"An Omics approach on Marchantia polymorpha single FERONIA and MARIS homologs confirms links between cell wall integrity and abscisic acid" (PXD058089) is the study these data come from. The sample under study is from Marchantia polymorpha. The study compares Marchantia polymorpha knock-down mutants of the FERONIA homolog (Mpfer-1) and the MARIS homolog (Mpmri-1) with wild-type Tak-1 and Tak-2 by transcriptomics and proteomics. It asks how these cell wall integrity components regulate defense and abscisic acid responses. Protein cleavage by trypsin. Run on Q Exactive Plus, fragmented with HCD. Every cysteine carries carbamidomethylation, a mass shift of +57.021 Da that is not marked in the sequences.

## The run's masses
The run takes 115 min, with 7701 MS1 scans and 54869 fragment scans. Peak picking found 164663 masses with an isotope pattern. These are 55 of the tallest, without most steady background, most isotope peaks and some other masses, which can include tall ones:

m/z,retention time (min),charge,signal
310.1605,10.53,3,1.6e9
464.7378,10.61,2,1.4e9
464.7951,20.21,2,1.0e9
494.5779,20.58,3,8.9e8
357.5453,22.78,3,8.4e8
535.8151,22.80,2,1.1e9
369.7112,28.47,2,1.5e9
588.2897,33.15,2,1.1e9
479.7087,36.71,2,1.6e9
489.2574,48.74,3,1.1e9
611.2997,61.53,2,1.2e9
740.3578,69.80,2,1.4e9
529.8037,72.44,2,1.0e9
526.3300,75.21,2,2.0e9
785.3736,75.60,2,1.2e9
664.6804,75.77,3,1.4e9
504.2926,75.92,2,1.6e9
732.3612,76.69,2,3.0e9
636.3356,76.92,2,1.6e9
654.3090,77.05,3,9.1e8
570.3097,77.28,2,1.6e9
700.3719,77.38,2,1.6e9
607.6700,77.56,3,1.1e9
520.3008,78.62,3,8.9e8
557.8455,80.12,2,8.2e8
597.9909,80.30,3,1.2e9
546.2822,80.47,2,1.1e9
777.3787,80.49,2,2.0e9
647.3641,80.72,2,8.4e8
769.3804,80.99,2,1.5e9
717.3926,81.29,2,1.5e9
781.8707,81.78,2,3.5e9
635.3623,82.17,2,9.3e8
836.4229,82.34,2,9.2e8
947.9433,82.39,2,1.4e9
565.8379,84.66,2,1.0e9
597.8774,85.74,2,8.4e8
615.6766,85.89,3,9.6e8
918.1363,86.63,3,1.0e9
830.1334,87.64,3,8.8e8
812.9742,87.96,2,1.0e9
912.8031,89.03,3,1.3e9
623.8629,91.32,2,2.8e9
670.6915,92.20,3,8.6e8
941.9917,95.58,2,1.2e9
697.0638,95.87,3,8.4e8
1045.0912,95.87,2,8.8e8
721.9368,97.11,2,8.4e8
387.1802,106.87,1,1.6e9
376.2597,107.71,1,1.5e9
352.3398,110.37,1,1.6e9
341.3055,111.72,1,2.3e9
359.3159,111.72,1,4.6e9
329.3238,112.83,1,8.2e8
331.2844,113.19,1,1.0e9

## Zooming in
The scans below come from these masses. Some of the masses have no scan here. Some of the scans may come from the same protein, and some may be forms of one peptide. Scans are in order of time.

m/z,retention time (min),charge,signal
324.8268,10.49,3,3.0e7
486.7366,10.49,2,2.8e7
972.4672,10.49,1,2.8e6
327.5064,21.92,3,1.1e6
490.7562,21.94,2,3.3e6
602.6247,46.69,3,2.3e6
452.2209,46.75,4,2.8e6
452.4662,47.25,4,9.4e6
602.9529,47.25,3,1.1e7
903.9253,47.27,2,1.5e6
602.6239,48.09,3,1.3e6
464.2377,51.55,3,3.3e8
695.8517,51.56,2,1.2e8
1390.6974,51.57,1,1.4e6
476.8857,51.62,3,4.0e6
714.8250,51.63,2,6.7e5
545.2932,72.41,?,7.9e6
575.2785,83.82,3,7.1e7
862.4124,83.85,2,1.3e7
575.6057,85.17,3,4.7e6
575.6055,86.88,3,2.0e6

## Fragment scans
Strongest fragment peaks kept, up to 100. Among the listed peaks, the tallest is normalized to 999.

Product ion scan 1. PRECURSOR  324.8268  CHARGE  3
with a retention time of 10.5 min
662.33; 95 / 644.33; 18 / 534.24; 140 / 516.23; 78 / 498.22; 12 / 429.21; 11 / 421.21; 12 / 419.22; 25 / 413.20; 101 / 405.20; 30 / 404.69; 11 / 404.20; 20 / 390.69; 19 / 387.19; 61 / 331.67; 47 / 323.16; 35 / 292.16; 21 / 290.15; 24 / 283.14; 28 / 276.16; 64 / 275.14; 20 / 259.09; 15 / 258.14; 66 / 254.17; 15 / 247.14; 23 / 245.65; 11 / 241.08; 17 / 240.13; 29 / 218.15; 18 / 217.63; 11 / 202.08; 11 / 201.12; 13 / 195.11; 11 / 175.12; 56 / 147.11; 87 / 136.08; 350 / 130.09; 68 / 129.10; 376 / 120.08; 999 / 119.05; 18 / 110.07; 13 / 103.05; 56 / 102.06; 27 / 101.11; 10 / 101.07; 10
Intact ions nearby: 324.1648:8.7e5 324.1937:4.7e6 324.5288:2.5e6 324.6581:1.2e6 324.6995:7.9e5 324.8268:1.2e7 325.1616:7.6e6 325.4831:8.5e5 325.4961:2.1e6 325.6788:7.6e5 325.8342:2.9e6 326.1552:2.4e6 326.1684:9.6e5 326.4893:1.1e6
Peaks accounted for:
m/z 101.11: imm K
m/z 102.06: imm E
m/z 120.08: imm F
m/z 129.10: y1-H2O
m/z 130.09: y1-NH3
m/z 136.08: imm Y
m/z 147.11: y1
m/z 241.08: int. EE-H2O
m/z 258.14: y2-H2O
m/z 259.09: int. EE
m/z 276.16: y2
m/z 283.14: a2
m/z 292.16: int. YK
m/z 323.16: y5-NH3^2+
m/z 331.67: y5^2+
m/z 387.19: y3-H2O
m/z 404.20: y6-H2O^2+
m/z 404.69: y6-NH3^2+
m/z 405.20: y3
m/z 413.20: y6^2+
m/z 421.21: int. YKE
m/z 516.23: y4-H2O
m/z 534.24: y4
m/z 644.33: y5-H2O
m/z 662.33: y5
Candidates:
* FYKEEEK	0.99
From: Phosphoglycerate kinase (AXG93_1543s1030, A0A176VXE6)

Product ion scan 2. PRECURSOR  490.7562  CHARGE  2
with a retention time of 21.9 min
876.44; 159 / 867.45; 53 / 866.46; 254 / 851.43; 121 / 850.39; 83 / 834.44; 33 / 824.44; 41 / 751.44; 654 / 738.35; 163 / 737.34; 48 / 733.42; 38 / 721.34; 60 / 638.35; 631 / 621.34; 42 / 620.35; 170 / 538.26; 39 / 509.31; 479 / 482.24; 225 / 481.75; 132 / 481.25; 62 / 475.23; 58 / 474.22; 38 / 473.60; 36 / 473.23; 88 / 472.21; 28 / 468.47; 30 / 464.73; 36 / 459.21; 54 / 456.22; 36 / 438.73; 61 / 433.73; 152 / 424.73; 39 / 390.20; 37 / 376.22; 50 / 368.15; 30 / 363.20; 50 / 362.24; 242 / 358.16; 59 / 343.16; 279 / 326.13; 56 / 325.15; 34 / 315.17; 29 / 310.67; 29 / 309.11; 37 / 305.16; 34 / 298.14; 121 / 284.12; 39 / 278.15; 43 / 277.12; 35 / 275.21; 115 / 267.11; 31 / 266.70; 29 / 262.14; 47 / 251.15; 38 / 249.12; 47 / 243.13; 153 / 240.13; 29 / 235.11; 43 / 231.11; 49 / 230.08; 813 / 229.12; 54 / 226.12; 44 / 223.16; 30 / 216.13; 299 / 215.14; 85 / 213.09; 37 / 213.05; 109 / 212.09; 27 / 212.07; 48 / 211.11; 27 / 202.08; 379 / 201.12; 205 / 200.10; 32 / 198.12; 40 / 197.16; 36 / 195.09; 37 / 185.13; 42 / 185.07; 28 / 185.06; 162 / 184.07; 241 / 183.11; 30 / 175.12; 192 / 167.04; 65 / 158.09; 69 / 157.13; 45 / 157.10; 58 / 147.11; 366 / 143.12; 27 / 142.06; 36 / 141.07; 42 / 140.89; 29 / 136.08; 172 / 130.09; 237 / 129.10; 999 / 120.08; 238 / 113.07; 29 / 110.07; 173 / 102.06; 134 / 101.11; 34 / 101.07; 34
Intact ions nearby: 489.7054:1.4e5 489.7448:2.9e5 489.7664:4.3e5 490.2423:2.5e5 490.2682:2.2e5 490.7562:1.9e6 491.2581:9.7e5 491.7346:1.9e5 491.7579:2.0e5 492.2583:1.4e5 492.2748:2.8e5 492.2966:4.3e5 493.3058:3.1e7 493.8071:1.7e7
Peaks accounted for:
m/z 101.11: imm K
m/z 102.06: imm E
m/z 120.08: imm F
m/z 129.10: y1-H2O
m/z 130.09: y1-NH3
m/z 147.11: y1
m/z 198.12: int. SK-H2O
m/z 201.12: int. DL-CO
m/z 202.08: a2
m/z 212.07: b2-H2O
m/z 213.05: b2-NH3
m/z 215.14: int. LE-CO
m/z 216.13: int. SK
m/z 229.12: int. DL
m/z 230.08: b2
m/z 235.11: int. FS
m/z 243.13: int. LE
m/z 249.12: int. EF-CO
m/z 275.21: y2
m/z 277.12: int. EF
m/z 310.67: y5-H2O^2+
m/z 315.17: a3
m/z 325.15: b3-H2O
m/z 326.13: b3-NH3
m/z 343.16: b3
m/z 358.16: int. DLE
m/z 362.24: y3
m/z 363.20: int. FSK
m/z 376.22: y6^2+
m/z 390.20: int. LEF
m/z 424.73: y7-H2O^2+
m/z 433.73: y7^2+
m/z 472.21: b4
m/z 481.75: p-H2O^2+
m/z 482.24: p-NH3^2+
m/z 509.31: y4
m/z 638.35: y5
m/z 733.42: y6-H2O
m/z 751.44: y6
m/z 866.46: y7
Candidates:
* NDLEFSKK	0.99
From: Phosphoglycerate kinase (AXG93_1543s1030, A0A176VXE6)

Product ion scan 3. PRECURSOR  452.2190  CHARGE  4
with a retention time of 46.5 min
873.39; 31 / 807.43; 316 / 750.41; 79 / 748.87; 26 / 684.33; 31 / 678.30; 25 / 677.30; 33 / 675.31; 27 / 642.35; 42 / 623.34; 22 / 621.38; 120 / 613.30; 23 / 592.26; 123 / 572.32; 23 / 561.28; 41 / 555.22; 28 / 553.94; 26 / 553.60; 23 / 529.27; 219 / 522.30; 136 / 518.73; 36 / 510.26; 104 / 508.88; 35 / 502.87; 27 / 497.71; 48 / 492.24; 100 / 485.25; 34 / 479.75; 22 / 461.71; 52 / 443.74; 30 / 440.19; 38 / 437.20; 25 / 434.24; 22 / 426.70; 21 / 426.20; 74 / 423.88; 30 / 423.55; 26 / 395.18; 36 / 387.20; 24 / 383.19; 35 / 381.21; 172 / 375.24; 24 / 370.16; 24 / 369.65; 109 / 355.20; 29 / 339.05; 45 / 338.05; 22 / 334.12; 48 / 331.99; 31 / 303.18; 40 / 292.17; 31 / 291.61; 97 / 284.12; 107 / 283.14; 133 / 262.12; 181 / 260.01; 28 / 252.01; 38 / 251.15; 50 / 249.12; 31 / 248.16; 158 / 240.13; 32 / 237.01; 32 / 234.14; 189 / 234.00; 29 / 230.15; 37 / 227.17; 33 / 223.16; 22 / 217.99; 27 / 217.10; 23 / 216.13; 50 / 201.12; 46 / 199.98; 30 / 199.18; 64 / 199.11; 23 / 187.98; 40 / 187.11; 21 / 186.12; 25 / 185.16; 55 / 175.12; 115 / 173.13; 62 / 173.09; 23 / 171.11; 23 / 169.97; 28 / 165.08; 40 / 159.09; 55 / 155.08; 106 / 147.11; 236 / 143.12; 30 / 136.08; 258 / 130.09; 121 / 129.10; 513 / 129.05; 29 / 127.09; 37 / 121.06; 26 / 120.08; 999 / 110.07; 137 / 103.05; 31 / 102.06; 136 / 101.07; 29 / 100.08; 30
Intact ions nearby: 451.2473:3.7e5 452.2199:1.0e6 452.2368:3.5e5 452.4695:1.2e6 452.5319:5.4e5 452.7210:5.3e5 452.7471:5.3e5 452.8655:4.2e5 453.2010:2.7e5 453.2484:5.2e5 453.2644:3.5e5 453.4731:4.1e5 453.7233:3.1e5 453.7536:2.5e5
Peaks accounted for:
m/z 102.06: imm E
m/z 120.08: imm F
m/z 129.10: y1-H2O
m/z 130.09: y1-NH3
m/z 136.08: imm Y
m/z 147.11: y1
m/z 216.13: y2-H2O
m/z 234.14: y2
m/z 283.14: a2
m/z 381.21: y3
m/z 395.18: b9^3+
m/z 426.70: y7^2+
m/z 492.24: y4-H2O
m/z 510.26: y4
m/z 553.60: y13^3+
m/z 553.94: y13^3+ isotope
m/z 592.26: b9^2+
m/z 623.34: y5
m/z 675.31: y11-H2O^2+
Candidates:
* FYKEEEKNDLEFSK	0.99
From: Phosphoglycerate kinase (AXG93_1543s1030, A0A176VXE6)

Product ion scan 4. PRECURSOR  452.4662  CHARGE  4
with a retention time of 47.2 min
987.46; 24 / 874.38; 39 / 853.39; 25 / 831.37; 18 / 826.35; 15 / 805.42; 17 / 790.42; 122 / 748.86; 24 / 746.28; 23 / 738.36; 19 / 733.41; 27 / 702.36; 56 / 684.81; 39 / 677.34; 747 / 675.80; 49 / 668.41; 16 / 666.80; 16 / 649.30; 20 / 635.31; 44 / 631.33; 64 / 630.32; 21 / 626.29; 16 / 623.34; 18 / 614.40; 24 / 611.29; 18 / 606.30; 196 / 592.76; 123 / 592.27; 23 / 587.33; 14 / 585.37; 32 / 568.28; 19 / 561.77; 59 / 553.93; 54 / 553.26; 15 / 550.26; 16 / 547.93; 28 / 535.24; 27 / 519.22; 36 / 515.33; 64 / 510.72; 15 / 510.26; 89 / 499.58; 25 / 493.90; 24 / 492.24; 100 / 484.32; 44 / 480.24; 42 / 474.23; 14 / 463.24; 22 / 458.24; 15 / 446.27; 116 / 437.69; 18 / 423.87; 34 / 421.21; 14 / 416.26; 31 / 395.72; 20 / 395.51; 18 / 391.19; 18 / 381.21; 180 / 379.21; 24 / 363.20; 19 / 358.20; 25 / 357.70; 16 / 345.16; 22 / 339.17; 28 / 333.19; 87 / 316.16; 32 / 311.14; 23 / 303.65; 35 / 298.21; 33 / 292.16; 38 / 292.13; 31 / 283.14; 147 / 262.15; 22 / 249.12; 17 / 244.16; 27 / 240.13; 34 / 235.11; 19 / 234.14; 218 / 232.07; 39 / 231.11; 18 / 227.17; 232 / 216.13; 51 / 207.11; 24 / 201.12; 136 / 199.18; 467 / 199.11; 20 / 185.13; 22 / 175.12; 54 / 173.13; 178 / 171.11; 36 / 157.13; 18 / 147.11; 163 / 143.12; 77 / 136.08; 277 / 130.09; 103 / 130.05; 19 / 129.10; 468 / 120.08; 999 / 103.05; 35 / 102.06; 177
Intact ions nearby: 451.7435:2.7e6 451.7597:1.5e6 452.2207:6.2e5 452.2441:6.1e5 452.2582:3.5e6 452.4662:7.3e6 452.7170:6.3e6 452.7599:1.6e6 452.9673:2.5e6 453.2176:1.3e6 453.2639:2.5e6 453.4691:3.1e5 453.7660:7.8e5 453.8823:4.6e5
Relative to scan 3, this peptide measures about 0.99 Da heavier. Shared peaks include scan 3's y1, y2, y3, y4 and y5. Shifted by that mass, divided by the ion's charge: that scan's b9^2+ to 592.76, b9^3+ to 395.51, y13^3+ to 553.93.
Peaks accounted for:
m/z 102.06: imm E
m/z 120.08: imm F
m/z 129.10: y1-H2O
m/z 130.09: y1-NH3
m/z 136.08: imm Y
m/z 147.11: y1
m/z 216.13: y2-H2O
m/z 234.14: y2
m/z 283.14: a2
m/z 311.14: b2
m/z 363.20: y3-H2O
m/z 381.21: y3
m/z 395.51: b9^3+
m/z 421.21: int. YKE
m/z 492.24: y4-H2O
m/z 499.58: y12^3+
m/z 510.26: y4
m/z 535.24: b8^2+
m/z 553.93: y13^3+
m/z 568.28: b4
m/z 592.76: b9^2+
m/z 611.29: y10-H2O^2+
m/z 623.34: y5
m/z 649.30: b10^2+
m/z 675.80: y11-H2O^2+
m/z 684.81: y11^2+
m/z 738.36: y6
m/z 748.86: y12^2+
m/z 826.35: b6
m/z 853.39: y7
Candidates:
* FYKEEEKN[+0.9840]DLEFSK	0.99
From: Phosphoglycerate kinase (AXG93_1543s1030, A0A176VXE6)

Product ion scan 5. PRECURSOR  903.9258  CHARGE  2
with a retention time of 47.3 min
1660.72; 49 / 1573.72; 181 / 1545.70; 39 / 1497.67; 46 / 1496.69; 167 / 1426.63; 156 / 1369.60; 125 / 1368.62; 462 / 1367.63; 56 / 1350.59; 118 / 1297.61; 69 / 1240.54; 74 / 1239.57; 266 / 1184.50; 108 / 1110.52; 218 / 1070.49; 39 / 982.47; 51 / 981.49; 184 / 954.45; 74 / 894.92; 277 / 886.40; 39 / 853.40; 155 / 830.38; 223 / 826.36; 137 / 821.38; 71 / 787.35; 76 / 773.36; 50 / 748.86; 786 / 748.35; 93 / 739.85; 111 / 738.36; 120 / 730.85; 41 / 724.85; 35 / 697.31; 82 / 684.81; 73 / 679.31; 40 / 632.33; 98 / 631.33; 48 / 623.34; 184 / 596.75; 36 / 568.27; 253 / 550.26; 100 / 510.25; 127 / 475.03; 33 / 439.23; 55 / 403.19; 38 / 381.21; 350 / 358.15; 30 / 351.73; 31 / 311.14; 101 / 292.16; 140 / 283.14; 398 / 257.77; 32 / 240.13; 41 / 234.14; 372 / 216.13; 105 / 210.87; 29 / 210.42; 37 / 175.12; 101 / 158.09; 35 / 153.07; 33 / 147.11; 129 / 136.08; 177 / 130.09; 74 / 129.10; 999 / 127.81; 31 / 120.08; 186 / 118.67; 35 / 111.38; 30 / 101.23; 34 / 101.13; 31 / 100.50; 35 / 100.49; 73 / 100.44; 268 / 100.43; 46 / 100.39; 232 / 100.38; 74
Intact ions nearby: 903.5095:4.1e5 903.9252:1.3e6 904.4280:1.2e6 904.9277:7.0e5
Same neutral mass as scan 4, in a different charge state and at about the same time. Shared peaks include scan 4's y2, y3, y4, y5, y6, y7, y11^2+ and y12^2+.
Peaks accounted for:
m/z 120.08: imm F
m/z 129.10: y1-H2O
m/z 130.09: y1-NH3
m/z 136.08: imm Y
m/z 147.11: y1
m/z 216.13: y2-H2O
m/z 234.14: y2
m/z 283.14: a2
m/z 292.16: int. YK
m/z 311.14: b2
m/z 381.21: y3
m/z 439.23: b3
m/z 510.25: y4
m/z 550.26: b4-H2O
m/z 568.27: b4
m/z 623.34: y5
m/z 679.31: b5-H2O
m/z 684.81: y11^2+
m/z 697.31: b5
m/z 738.36: y6
m/z 739.85: y12-H2O^2+
m/z 748.86: y12^2+
m/z 787.35: b12^2+
m/z 821.38: y13-H2O^2+
m/z 826.36: b6
m/z 830.38: y13^2+
m/z 853.40: y7
m/z 894.92: p-H2O^2+
m/z 954.45: b7
m/z 981.49: y8
m/z 1110.52: y9
m/z 1184.50: b9
m/z 1239.57: y10
m/z 1350.59: y11-H2O
m/z 1368.62: y11
m/z 1426.63: b11
m/z 1496.69: y12
m/z 1545.70: a12
m/z 1573.72: b12
m/z 1660.72: b13
Candidates:
* FYKEEEKN[+0.9840]DLEFSK	0.99
From: Phosphoglycerate kinase (AXG93_1543s1030, A0A176VXE6)

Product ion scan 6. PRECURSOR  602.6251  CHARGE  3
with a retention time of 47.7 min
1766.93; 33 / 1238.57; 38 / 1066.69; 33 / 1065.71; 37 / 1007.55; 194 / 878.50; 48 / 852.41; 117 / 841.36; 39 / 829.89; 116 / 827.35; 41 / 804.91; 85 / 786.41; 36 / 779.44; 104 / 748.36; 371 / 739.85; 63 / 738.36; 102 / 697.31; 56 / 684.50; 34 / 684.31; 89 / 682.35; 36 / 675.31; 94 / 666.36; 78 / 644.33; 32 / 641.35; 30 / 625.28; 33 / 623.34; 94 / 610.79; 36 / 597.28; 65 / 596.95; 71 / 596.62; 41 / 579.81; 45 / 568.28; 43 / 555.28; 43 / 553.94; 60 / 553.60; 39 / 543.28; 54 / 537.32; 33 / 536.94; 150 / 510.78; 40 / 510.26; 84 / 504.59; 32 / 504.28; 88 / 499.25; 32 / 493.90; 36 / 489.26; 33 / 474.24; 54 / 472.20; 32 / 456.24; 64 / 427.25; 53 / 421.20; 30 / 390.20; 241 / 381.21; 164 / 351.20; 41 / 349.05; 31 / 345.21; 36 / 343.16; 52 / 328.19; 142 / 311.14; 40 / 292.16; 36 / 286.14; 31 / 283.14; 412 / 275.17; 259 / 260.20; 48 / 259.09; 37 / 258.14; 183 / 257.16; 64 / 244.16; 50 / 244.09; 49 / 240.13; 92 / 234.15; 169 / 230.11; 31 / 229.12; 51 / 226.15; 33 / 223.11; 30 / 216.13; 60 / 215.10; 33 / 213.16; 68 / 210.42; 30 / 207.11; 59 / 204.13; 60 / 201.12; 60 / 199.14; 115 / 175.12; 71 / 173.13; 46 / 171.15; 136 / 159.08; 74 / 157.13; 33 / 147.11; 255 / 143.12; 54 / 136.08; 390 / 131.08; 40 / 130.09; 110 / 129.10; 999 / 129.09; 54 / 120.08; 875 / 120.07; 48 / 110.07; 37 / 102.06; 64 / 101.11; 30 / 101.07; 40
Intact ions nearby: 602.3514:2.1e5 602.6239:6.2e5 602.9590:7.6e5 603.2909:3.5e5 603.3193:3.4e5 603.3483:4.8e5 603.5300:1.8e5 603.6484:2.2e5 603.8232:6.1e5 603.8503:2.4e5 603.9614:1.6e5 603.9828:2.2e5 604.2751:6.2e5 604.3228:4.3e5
Same neutral mass as scan 3, in a different charge state. The peaks in common include scan 3's y1, y2, y3, y4, y5 and y13^3+.
Peaks accounted for:
m/z 101.11: imm K
m/z 102.06: imm E
m/z 120.08: imm F
m/z 129.10: y1-H2O
m/z 130.09: y1-NH3
m/z 136.08: imm Y
m/z 147.11: y1
m/z 201.12: int. DL-CO
m/z 216.13: y2-H2O
m/z 229.12: int. DL
m/z 234.15: y2
m/z 240.13: int. KE-H2O
m/z 258.14: int. KE
m/z 259.09: int. EE
m/z 283.14: a2
m/z 292.16: int. YK
m/z 311.14: b2
m/z 343.16: int. NDL
m/z 381.21: y3
m/z 421.20: int. YKE
m/z 472.20: int. NDLE
m/z 499.25: y12^3+
m/z 510.26: y4
m/z 553.60: y13^3+
m/z 555.28: y9^2+
m/z 568.28: b4
m/z 596.62: p-H2O^3+
m/z 596.95: p-NH3^3+
m/z 610.79: y10-H2O^2+
m/z 623.34: y5
m/z 675.31: y11-H2O^2+
m/z 684.31: y11^2+
m/z 697.31: b5
m/z 738.36: y6
m/z 739.85: y12-NH3^2+
m/z 748.36: y12^2+
m/z 829.89: y13^2+
m/z 852.41: y7
m/z 1238.57: y10
Candidates:
* FYKEEEKNDLEFSK	0.99
From: Phosphoglycerate kinase (AXG93_1543s1030, A0A176VXE6)

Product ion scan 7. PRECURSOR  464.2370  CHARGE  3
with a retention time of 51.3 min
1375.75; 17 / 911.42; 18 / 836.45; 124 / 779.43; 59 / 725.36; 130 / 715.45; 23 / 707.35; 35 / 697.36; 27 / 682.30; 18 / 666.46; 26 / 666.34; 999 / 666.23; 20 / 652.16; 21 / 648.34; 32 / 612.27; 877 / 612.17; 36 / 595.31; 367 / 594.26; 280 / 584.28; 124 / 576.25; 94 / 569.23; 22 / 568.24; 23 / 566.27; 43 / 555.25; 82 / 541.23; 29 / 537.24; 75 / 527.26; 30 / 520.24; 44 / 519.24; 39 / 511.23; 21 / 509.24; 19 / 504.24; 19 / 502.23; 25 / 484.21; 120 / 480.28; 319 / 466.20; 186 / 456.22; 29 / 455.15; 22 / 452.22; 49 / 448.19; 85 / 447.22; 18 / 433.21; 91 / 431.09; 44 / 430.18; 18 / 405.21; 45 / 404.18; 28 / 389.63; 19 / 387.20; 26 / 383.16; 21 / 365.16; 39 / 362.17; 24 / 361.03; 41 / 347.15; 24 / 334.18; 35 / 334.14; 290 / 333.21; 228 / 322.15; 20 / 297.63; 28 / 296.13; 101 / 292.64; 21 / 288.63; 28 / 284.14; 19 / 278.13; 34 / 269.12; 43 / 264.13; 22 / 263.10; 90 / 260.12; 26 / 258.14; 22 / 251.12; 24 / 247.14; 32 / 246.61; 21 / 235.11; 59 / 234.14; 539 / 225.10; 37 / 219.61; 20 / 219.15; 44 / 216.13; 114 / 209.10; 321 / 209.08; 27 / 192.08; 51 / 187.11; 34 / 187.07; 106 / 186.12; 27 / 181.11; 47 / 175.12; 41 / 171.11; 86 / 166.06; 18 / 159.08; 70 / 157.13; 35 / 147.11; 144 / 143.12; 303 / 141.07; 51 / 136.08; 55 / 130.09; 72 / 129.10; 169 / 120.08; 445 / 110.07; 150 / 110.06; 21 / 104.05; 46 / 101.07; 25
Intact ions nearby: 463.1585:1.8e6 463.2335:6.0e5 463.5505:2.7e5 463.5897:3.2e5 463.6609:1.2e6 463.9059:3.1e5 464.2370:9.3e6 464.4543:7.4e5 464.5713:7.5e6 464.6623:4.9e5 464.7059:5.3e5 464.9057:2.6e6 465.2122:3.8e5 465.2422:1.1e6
Peaks accounted for:
m/z 110.07: imm H
m/z 120.08: imm F
m/z 129.10: y1-H2O
m/z 130.09: y1-NH3
m/z 143.12: int. GI-CO
m/z 147.11: y1
m/z 159.08: int. AD-CO
m/z 171.11: int. GI
m/z 181.11: a2
m/z 187.07: int. AD
m/z 187.11: int. VS
m/z 209.10: b2
m/z 216.13: y2-H2O
m/z 219.15: int. FV-CO
m/z 225.10: int. HS
m/z 234.14: y2
m/z 235.11: int. DF-CO
m/z 247.14: int. FV
m/z 263.10: int. DF
m/z 269.12: b6-H2O^2+
m/z 278.13: b6^2+
m/z 296.13: b3
m/z 297.63: b7-H2O^2+
m/z 333.21: y3
m/z 334.14: int. ADF
m/z 334.18: int. FVS
m/z 362.17: int. DFV
m/z 365.16: b4-H2O
m/z 383.16: b4
m/z 433.21: int. ADFV
m/z 447.22: int. IADF
m/z 456.22: a5
m/z 466.20: b5-H2O
m/z 480.28: y4
m/z 484.21: b5
m/z 527.26: a6
m/z 537.24: b6-H2O
m/z 555.25: b6
m/z 584.28: a7
m/z 594.26: b7-H2O
m/z 595.31: y5
m/z 612.27: b7
m/z 648.34: y6-H2O
m/z 666.34: y6
m/z 697.36: a8
m/z 707.35: b8-H2O
m/z 725.36: b8
m/z 779.43: y7
m/z 836.45: y8
m/z 911.42: b10
Candidates:
* AHSSTAGIADFVSK	0.99
From: Phosphoglycerate kinase (AXG93_1543s1030, A0A176VXE6)

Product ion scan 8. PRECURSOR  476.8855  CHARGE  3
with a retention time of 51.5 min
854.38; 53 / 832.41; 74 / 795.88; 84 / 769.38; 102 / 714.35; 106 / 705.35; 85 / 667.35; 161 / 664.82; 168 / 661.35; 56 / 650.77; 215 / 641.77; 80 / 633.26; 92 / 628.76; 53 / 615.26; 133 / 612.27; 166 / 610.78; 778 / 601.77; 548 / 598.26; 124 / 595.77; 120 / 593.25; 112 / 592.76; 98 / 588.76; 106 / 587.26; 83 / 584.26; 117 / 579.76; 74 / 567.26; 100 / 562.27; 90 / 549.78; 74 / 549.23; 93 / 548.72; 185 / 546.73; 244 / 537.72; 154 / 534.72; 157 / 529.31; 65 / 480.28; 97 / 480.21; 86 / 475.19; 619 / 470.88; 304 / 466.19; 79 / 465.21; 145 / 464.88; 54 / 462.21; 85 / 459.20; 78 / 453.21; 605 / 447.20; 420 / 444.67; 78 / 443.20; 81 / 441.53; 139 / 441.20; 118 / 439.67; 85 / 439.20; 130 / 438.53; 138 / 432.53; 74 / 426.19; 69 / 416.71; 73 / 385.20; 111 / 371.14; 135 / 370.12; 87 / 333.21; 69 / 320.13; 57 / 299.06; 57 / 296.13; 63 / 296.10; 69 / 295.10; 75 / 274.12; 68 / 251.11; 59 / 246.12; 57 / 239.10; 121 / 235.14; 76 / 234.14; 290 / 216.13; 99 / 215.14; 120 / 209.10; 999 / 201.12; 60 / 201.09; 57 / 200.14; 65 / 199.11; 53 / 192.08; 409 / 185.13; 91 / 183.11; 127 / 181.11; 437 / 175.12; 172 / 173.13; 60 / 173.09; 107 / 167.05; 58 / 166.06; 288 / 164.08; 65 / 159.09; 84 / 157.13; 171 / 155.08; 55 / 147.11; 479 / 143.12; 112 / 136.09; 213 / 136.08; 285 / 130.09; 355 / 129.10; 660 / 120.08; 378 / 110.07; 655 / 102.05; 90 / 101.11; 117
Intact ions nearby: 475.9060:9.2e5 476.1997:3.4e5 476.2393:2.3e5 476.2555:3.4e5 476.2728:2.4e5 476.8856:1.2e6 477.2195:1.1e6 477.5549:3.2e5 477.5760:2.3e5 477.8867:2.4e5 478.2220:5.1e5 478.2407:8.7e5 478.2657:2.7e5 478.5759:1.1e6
Against scan 7, the neutral mass is about 37.95 Da heavier. Shared peaks include that scan's b2, b3, b7, y1, y2, y3 and y4.
Peaks accounted for:
m/z 101.11: imm K
m/z 110.07: imm H
m/z 120.08: imm F
m/z 129.10: y1-H2O
m/z 130.09: y1-NH3
m/z 147.11: y1
m/z 155.08: int. TA-H2O
m/z 157.13: int. IA-CO
m/z 173.09: int. TA
m/z 181.11: a2
m/z 185.13: int. IA
m/z 209.10: b2
m/z 216.13: y2-H2O
m/z 234.14: y2
m/z 296.13: b3
m/z 333.21: y3
m/z 453.21: y13^3+
m/z 466.19: b10-H2O^2+
m/z 470.88: p-H2O^3+
m/z 475.19: b10^2+
m/z 480.28: y4
m/z 548.72: b11^2+
m/z 567.26: y11^2+
m/z 598.26: b12^2+
m/z 601.77: y12-H2O^2+
m/z 610.78: y12^2+
m/z 612.27: b7
m/z 641.77: b13^2+
Candidates:
* AHSSTAGIADFVSK and a calcium ion in place of two protons (+37.947 Da), position not fixed by the fragments	0.90
From: Phosphoglycerate kinase (AXG93_1543s1030, A0A176VXE6)

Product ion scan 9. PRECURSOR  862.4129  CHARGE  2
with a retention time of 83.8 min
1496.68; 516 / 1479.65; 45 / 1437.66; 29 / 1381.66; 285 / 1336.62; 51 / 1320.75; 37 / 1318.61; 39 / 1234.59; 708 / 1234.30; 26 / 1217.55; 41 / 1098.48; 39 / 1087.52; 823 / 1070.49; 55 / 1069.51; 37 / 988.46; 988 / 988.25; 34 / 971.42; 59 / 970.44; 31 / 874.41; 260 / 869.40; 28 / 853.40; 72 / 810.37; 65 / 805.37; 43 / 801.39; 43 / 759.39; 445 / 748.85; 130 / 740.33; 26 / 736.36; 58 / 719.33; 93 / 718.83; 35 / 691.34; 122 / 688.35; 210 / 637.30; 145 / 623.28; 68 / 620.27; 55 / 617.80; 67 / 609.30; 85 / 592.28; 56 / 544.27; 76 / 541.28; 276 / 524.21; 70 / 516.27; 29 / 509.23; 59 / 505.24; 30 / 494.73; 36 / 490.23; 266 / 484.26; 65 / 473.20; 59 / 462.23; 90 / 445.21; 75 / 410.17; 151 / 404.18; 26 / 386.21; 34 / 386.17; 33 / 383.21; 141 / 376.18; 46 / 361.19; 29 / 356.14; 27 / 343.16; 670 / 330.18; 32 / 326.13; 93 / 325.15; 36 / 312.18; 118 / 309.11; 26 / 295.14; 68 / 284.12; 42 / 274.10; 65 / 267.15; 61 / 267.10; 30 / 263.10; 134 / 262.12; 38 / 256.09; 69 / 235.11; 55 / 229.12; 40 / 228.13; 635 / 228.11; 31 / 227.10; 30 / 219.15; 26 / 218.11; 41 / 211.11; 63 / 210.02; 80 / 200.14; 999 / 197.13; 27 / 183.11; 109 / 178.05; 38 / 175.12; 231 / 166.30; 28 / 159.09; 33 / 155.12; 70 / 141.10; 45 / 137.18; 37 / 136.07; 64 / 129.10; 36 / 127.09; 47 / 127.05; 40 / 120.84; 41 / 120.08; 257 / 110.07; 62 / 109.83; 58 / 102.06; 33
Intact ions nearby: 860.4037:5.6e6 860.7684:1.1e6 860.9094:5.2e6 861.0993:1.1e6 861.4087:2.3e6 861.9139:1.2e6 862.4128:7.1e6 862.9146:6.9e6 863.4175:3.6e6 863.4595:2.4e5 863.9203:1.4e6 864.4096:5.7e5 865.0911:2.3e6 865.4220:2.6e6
Peaks accounted for:
m/z 110.07: imm H
m/z 120.08: imm F
m/z 175.12: y1
m/z 200.14: a2
m/z 211.11: b2-NH3
m/z 228.13: b2
m/z 229.12: int. ID
m/z 235.11: int. DF-CO
m/z 263.10: int. DF
m/z 267.15: int. FF-CO
m/z 295.14: int. FF
m/z 312.18: y2
m/z 325.15: b3-H2O
m/z 326.13: b3-NH3
m/z 343.16: b3
m/z 361.19: int. FVN
m/z 376.18: int. IDF
m/z 383.21: y3
m/z 410.17: int. DFF
m/z 462.23: a4
m/z 473.20: b4-NH3
m/z 484.26: y4
m/z 490.23: b4
m/z 494.73: y9^2+
m/z 509.23: int. DFFV
m/z 541.28: y5
m/z 544.27: y10^2+
m/z 609.30: a5
m/z 617.80: y11^2+
m/z 620.27: b5-NH3
m/z 637.30: b5
m/z 688.35: y6
m/z 691.34: y12^2+
m/z 736.36: b6
m/z 740.33: y13-NH3^2+
m/z 748.85: y13^2+
m/z 759.39: y7
m/z 853.40: p-H2O^2+
m/z 874.41: y8
m/z 970.44: y9-H2O
m/z 971.42: y9-NH3
m/z 988.46: y9
m/z 1069.51: y10-H2O
m/z 1087.52: y10
m/z 1234.59: y11
m/z 1381.66: y12
m/z 1479.65: y13-NH3
m/z 1496.68: y13
Candidates:
* NIDFFVNDAFGTAHR	0.99
From: Phosphoglycerate kinase (AXG93_1543s1030, A0A176VXE6)

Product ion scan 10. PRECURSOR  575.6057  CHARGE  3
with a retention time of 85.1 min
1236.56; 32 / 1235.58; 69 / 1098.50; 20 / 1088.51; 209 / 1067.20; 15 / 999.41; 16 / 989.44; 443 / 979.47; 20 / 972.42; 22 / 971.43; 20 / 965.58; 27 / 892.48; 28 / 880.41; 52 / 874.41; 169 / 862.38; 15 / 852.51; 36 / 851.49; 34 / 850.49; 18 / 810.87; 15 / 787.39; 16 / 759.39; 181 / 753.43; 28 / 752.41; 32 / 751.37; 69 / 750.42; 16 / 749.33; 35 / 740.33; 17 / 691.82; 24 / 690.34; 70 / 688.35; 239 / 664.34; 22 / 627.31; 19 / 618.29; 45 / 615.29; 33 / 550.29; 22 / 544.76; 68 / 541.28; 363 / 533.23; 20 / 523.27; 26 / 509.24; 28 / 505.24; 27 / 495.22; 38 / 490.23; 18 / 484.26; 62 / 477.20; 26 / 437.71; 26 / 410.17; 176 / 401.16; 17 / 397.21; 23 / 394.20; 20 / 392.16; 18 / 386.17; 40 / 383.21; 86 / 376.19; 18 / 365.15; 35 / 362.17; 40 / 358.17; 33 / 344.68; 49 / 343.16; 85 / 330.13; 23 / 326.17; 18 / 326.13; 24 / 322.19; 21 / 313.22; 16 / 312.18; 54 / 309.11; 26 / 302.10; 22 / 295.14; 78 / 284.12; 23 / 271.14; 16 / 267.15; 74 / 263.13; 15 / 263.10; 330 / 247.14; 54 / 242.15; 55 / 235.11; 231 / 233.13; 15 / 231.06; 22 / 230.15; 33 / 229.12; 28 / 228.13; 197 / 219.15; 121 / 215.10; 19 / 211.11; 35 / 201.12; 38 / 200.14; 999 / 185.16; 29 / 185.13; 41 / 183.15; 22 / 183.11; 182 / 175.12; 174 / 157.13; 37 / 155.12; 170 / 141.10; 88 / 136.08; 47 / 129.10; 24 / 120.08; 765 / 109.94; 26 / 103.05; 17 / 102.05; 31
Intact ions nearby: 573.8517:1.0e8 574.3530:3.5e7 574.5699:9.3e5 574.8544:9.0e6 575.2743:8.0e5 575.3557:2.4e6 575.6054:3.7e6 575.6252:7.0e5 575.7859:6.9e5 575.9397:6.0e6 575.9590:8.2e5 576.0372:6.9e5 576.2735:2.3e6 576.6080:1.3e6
Compared with scan 9, the neutral mass is about 0.98 Da heavier. The peaks in common include that scan's y1, y2, y3, y4, y5, y6, y7 and y8. Shifted by that mass, divided by the ion's charge: that scan's y9 to 989.44, y9^2+ to 495.22, y10 to 1088.51, y10^2+ to 544.76, y11 to 1235.58.
Peaks accounted for:
m/z 120.08: imm F
m/z 175.12: y1
m/z 200.14: a2
m/z 201.12: int. ID-CO
m/z 211.11: b2-NH3
m/z 215.10: int. VN[+0.9840]
m/z 219.15: int. FV-CO
m/z 228.13: b2
m/z 229.12: int. ID
m/z 231.06: int. N[+0.9840]D
m/z 235.11: int. DF-CO
m/z 247.14: int. FV
m/z 263.10: int. DF
m/z 267.15: int. FF-CO
m/z 271.14: y5^2+
m/z 295.14: int. FF
m/z 302.10: int. N[+0.9840]DA
m/z 312.18: y2
m/z 326.13: b3-NH3
m/z 330.13: int. VN[+0.9840]D
m/z 343.16: b3
m/z 344.68: y6^2+
m/z 362.17: int. FVN[+0.9840]
m/z 376.19: int. IDF
m/z 383.21: y3
m/z 401.16: int. VN[+0.9840]DA
m/z 410.17: int. DFF
m/z 437.71: y8^2+
m/z 477.20: int. FVN[+0.9840]D
m/z 484.26: y4
m/z 490.23: b4
m/z 495.22: y9^2+
m/z 509.24: int. DFFV
m/z 523.27: y5-H2O
m/z 541.28: y5
m/z 544.76: y10^2+
m/z 618.29: y11^2+
m/z 688.35: y6
m/z 691.82: y12^2+
m/z 740.33: y13-H2O^2+
m/z 749.33: y13^2+
m/z 759.39: y7
m/z 874.41: y8
m/z 971.43: y9-H2O
m/z 972.42: y9-NH3
m/z 989.44: y9
m/z 1088.51: y10
m/z 1235.58: y11
Candidates:
* NIDFFVN[+0.9840]DAFGTAHR	0.99
From: Phosphoglycerate kinase (AXG93_1543s1030, A0A176VXE6)

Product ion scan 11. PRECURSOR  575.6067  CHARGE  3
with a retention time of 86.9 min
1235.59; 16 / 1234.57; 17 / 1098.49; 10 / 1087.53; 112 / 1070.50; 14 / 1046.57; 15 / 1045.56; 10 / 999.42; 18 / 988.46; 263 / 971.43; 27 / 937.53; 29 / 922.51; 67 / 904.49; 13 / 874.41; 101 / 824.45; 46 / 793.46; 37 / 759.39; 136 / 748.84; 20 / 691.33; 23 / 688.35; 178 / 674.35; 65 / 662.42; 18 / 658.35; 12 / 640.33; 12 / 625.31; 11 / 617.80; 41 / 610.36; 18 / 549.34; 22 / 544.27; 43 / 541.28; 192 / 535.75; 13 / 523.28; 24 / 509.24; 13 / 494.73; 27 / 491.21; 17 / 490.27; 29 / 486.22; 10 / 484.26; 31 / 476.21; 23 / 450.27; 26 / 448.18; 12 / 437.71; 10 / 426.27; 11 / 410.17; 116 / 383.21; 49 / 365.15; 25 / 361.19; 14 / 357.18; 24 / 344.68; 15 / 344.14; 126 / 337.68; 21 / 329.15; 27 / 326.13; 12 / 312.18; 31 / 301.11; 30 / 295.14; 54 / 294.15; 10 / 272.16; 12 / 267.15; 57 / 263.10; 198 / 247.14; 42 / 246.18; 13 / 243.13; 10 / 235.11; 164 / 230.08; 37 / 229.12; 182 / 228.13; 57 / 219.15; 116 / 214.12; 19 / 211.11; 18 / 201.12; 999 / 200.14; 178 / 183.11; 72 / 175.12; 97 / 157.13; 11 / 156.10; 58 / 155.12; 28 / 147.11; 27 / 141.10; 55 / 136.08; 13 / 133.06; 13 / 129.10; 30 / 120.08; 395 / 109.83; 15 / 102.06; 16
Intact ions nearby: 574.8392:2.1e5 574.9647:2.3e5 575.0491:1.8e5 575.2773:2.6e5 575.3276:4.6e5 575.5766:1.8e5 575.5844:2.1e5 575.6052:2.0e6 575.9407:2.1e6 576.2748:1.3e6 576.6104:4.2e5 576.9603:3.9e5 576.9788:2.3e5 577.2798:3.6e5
Same precursor as scan 10, but 2 min later. A modification may sit on another residue here, which would move the fragments between the two sites. Recurring here: scan 10's y3, y4, y5, y6, y6^2+, y7, y8 and y8^2+.
Peaks accounted for:
m/z 120.08: imm F
m/z 175.12: y1
m/z 201.12: a2
m/z 211.11: b2-H2O
m/z 214.12: int. VN
m/z 219.15: int. FV-CO
m/z 229.12: b2
m/z 230.08: int. ND
m/z 235.11: int. DF-CO
m/z 247.14: int. FV
m/z 263.10: int. DF
m/z 267.15: int. FF-CO
m/z 295.14: int. FF
m/z 301.11: int. NDA
m/z 312.18: y2
m/z 326.13: b3-H2O
m/z 329.15: int. VND
m/z 344.14: b3
m/z 344.68: y6^2+
m/z 361.19: int. FVN
m/z 383.21: y3
m/z 410.17: int. DFF
m/z 437.71: y8^2+
m/z 448.18: int. NDAF
m/z 476.21: int. FVND
m/z 484.26: y4
m/z 486.22: y9-NH3^2+
m/z 491.21: b4
m/z 494.73: y9^2+
m/z 509.24: int. DFFV
m/z 535.75: y10-NH3^2+
m/z 541.28: y5
m/z 544.27: y10^2+
m/z 617.80: y11^2+
m/z 688.35: y6
m/z 691.33: y12^2+
m/z 748.84: y13^2+
m/z 759.39: y7
m/z 874.41: y8
m/z 971.43: y9-NH3
m/z 988.46: y9
m/z 1070.50: y10-NH3
m/z 1087.53: y10
Candidates:
* N[+0.9840]IDFFVNDAFGTAHR	0.98
From: Phosphoglycerate kinase (AXG93_1543s1030, A0A176VXE6)

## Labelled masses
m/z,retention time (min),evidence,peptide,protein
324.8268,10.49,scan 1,FYKEEEK,Phosphoglycerate kinase (A0A176VXE6)
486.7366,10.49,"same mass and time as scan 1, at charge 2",FYKEEEK,Phosphoglycerate kinase (A0A176VXE6)
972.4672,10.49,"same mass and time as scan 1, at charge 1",FYKEEEK,Phosphoglycerate kinase (A0A176VXE6)
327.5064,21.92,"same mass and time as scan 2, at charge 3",NDLEFSKK,Phosphoglycerate kinase (A0A176VXE6)
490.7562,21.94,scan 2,NDLEFSKK,Phosphoglycerate kinase (A0A176VXE6)
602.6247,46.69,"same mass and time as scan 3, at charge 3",FYKEEEKNDLEFSK,Phosphoglycerate kinase (A0A176VXE6)
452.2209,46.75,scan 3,FYKEEEKNDLEFSK,Phosphoglycerate kinase (A0A176VXE6)
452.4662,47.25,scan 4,FYKEEEKN[+0.9840]DLEFSK,Phosphoglycerate kinase (A0A176VXE6)
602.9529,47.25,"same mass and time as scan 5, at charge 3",FYKEEEKN[+0.9840]DLEFSK,Phosphoglycerate kinase (A0A176VXE6)
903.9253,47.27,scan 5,FYKEEEKN[+0.9840]DLEFSK,Phosphoglycerate kinase (A0A176VXE6)
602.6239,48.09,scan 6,FYKEEEKNDLEFSK,Phosphoglycerate kinase (A0A176VXE6)
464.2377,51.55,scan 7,AHSSTAGIADFVSK,Phosphoglycerate kinase (A0A176VXE6)
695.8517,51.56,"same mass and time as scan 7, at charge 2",AHSSTAGIADFVSK,Phosphoglycerate kinase (A0A176VXE6)
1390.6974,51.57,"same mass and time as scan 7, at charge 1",AHSSTAGIADFVSK,Phosphoglycerate kinase (A0A176VXE6)
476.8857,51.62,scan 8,AHSSTAGIADFVSK with a calcium ion in place of two protons (+37.947 Da); the site is not settled,Phosphoglycerate kinase (A0A176VXE6)
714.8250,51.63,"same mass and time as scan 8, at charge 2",AHSSTAGIADFVSK with a calcium ion in place of two protons (+37.947 Da) (unlocalised),Phosphoglycerate kinase (A0A176VXE6)
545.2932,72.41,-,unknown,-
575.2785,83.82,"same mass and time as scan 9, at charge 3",NIDFFVNDAFGTAHR,Phosphoglycerate kinase (A0A176VXE6)
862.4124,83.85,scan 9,NIDFFVNDAFGTAHR,Phosphoglycerate kinase (A0A176VXE6)
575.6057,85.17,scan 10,NIDFFVN[+0.9840]DAFGTAHR,Phosphoglycerate kinase (A0A176VXE6)
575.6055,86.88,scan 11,N[+0.9840]IDFFVNDAFGTAHR,Phosphoglycerate kinase (A0A176VXE6)

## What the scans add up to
- Scans 1, 2, 3, 4, 5, 6, 7, 8, 9, 10 and 11: 5 peptides of Phosphoglycerate kinase (AXG93_1543s1030, A0A176VXE6). These scans cover residues 220-234 and 238-266 of its 502 residues.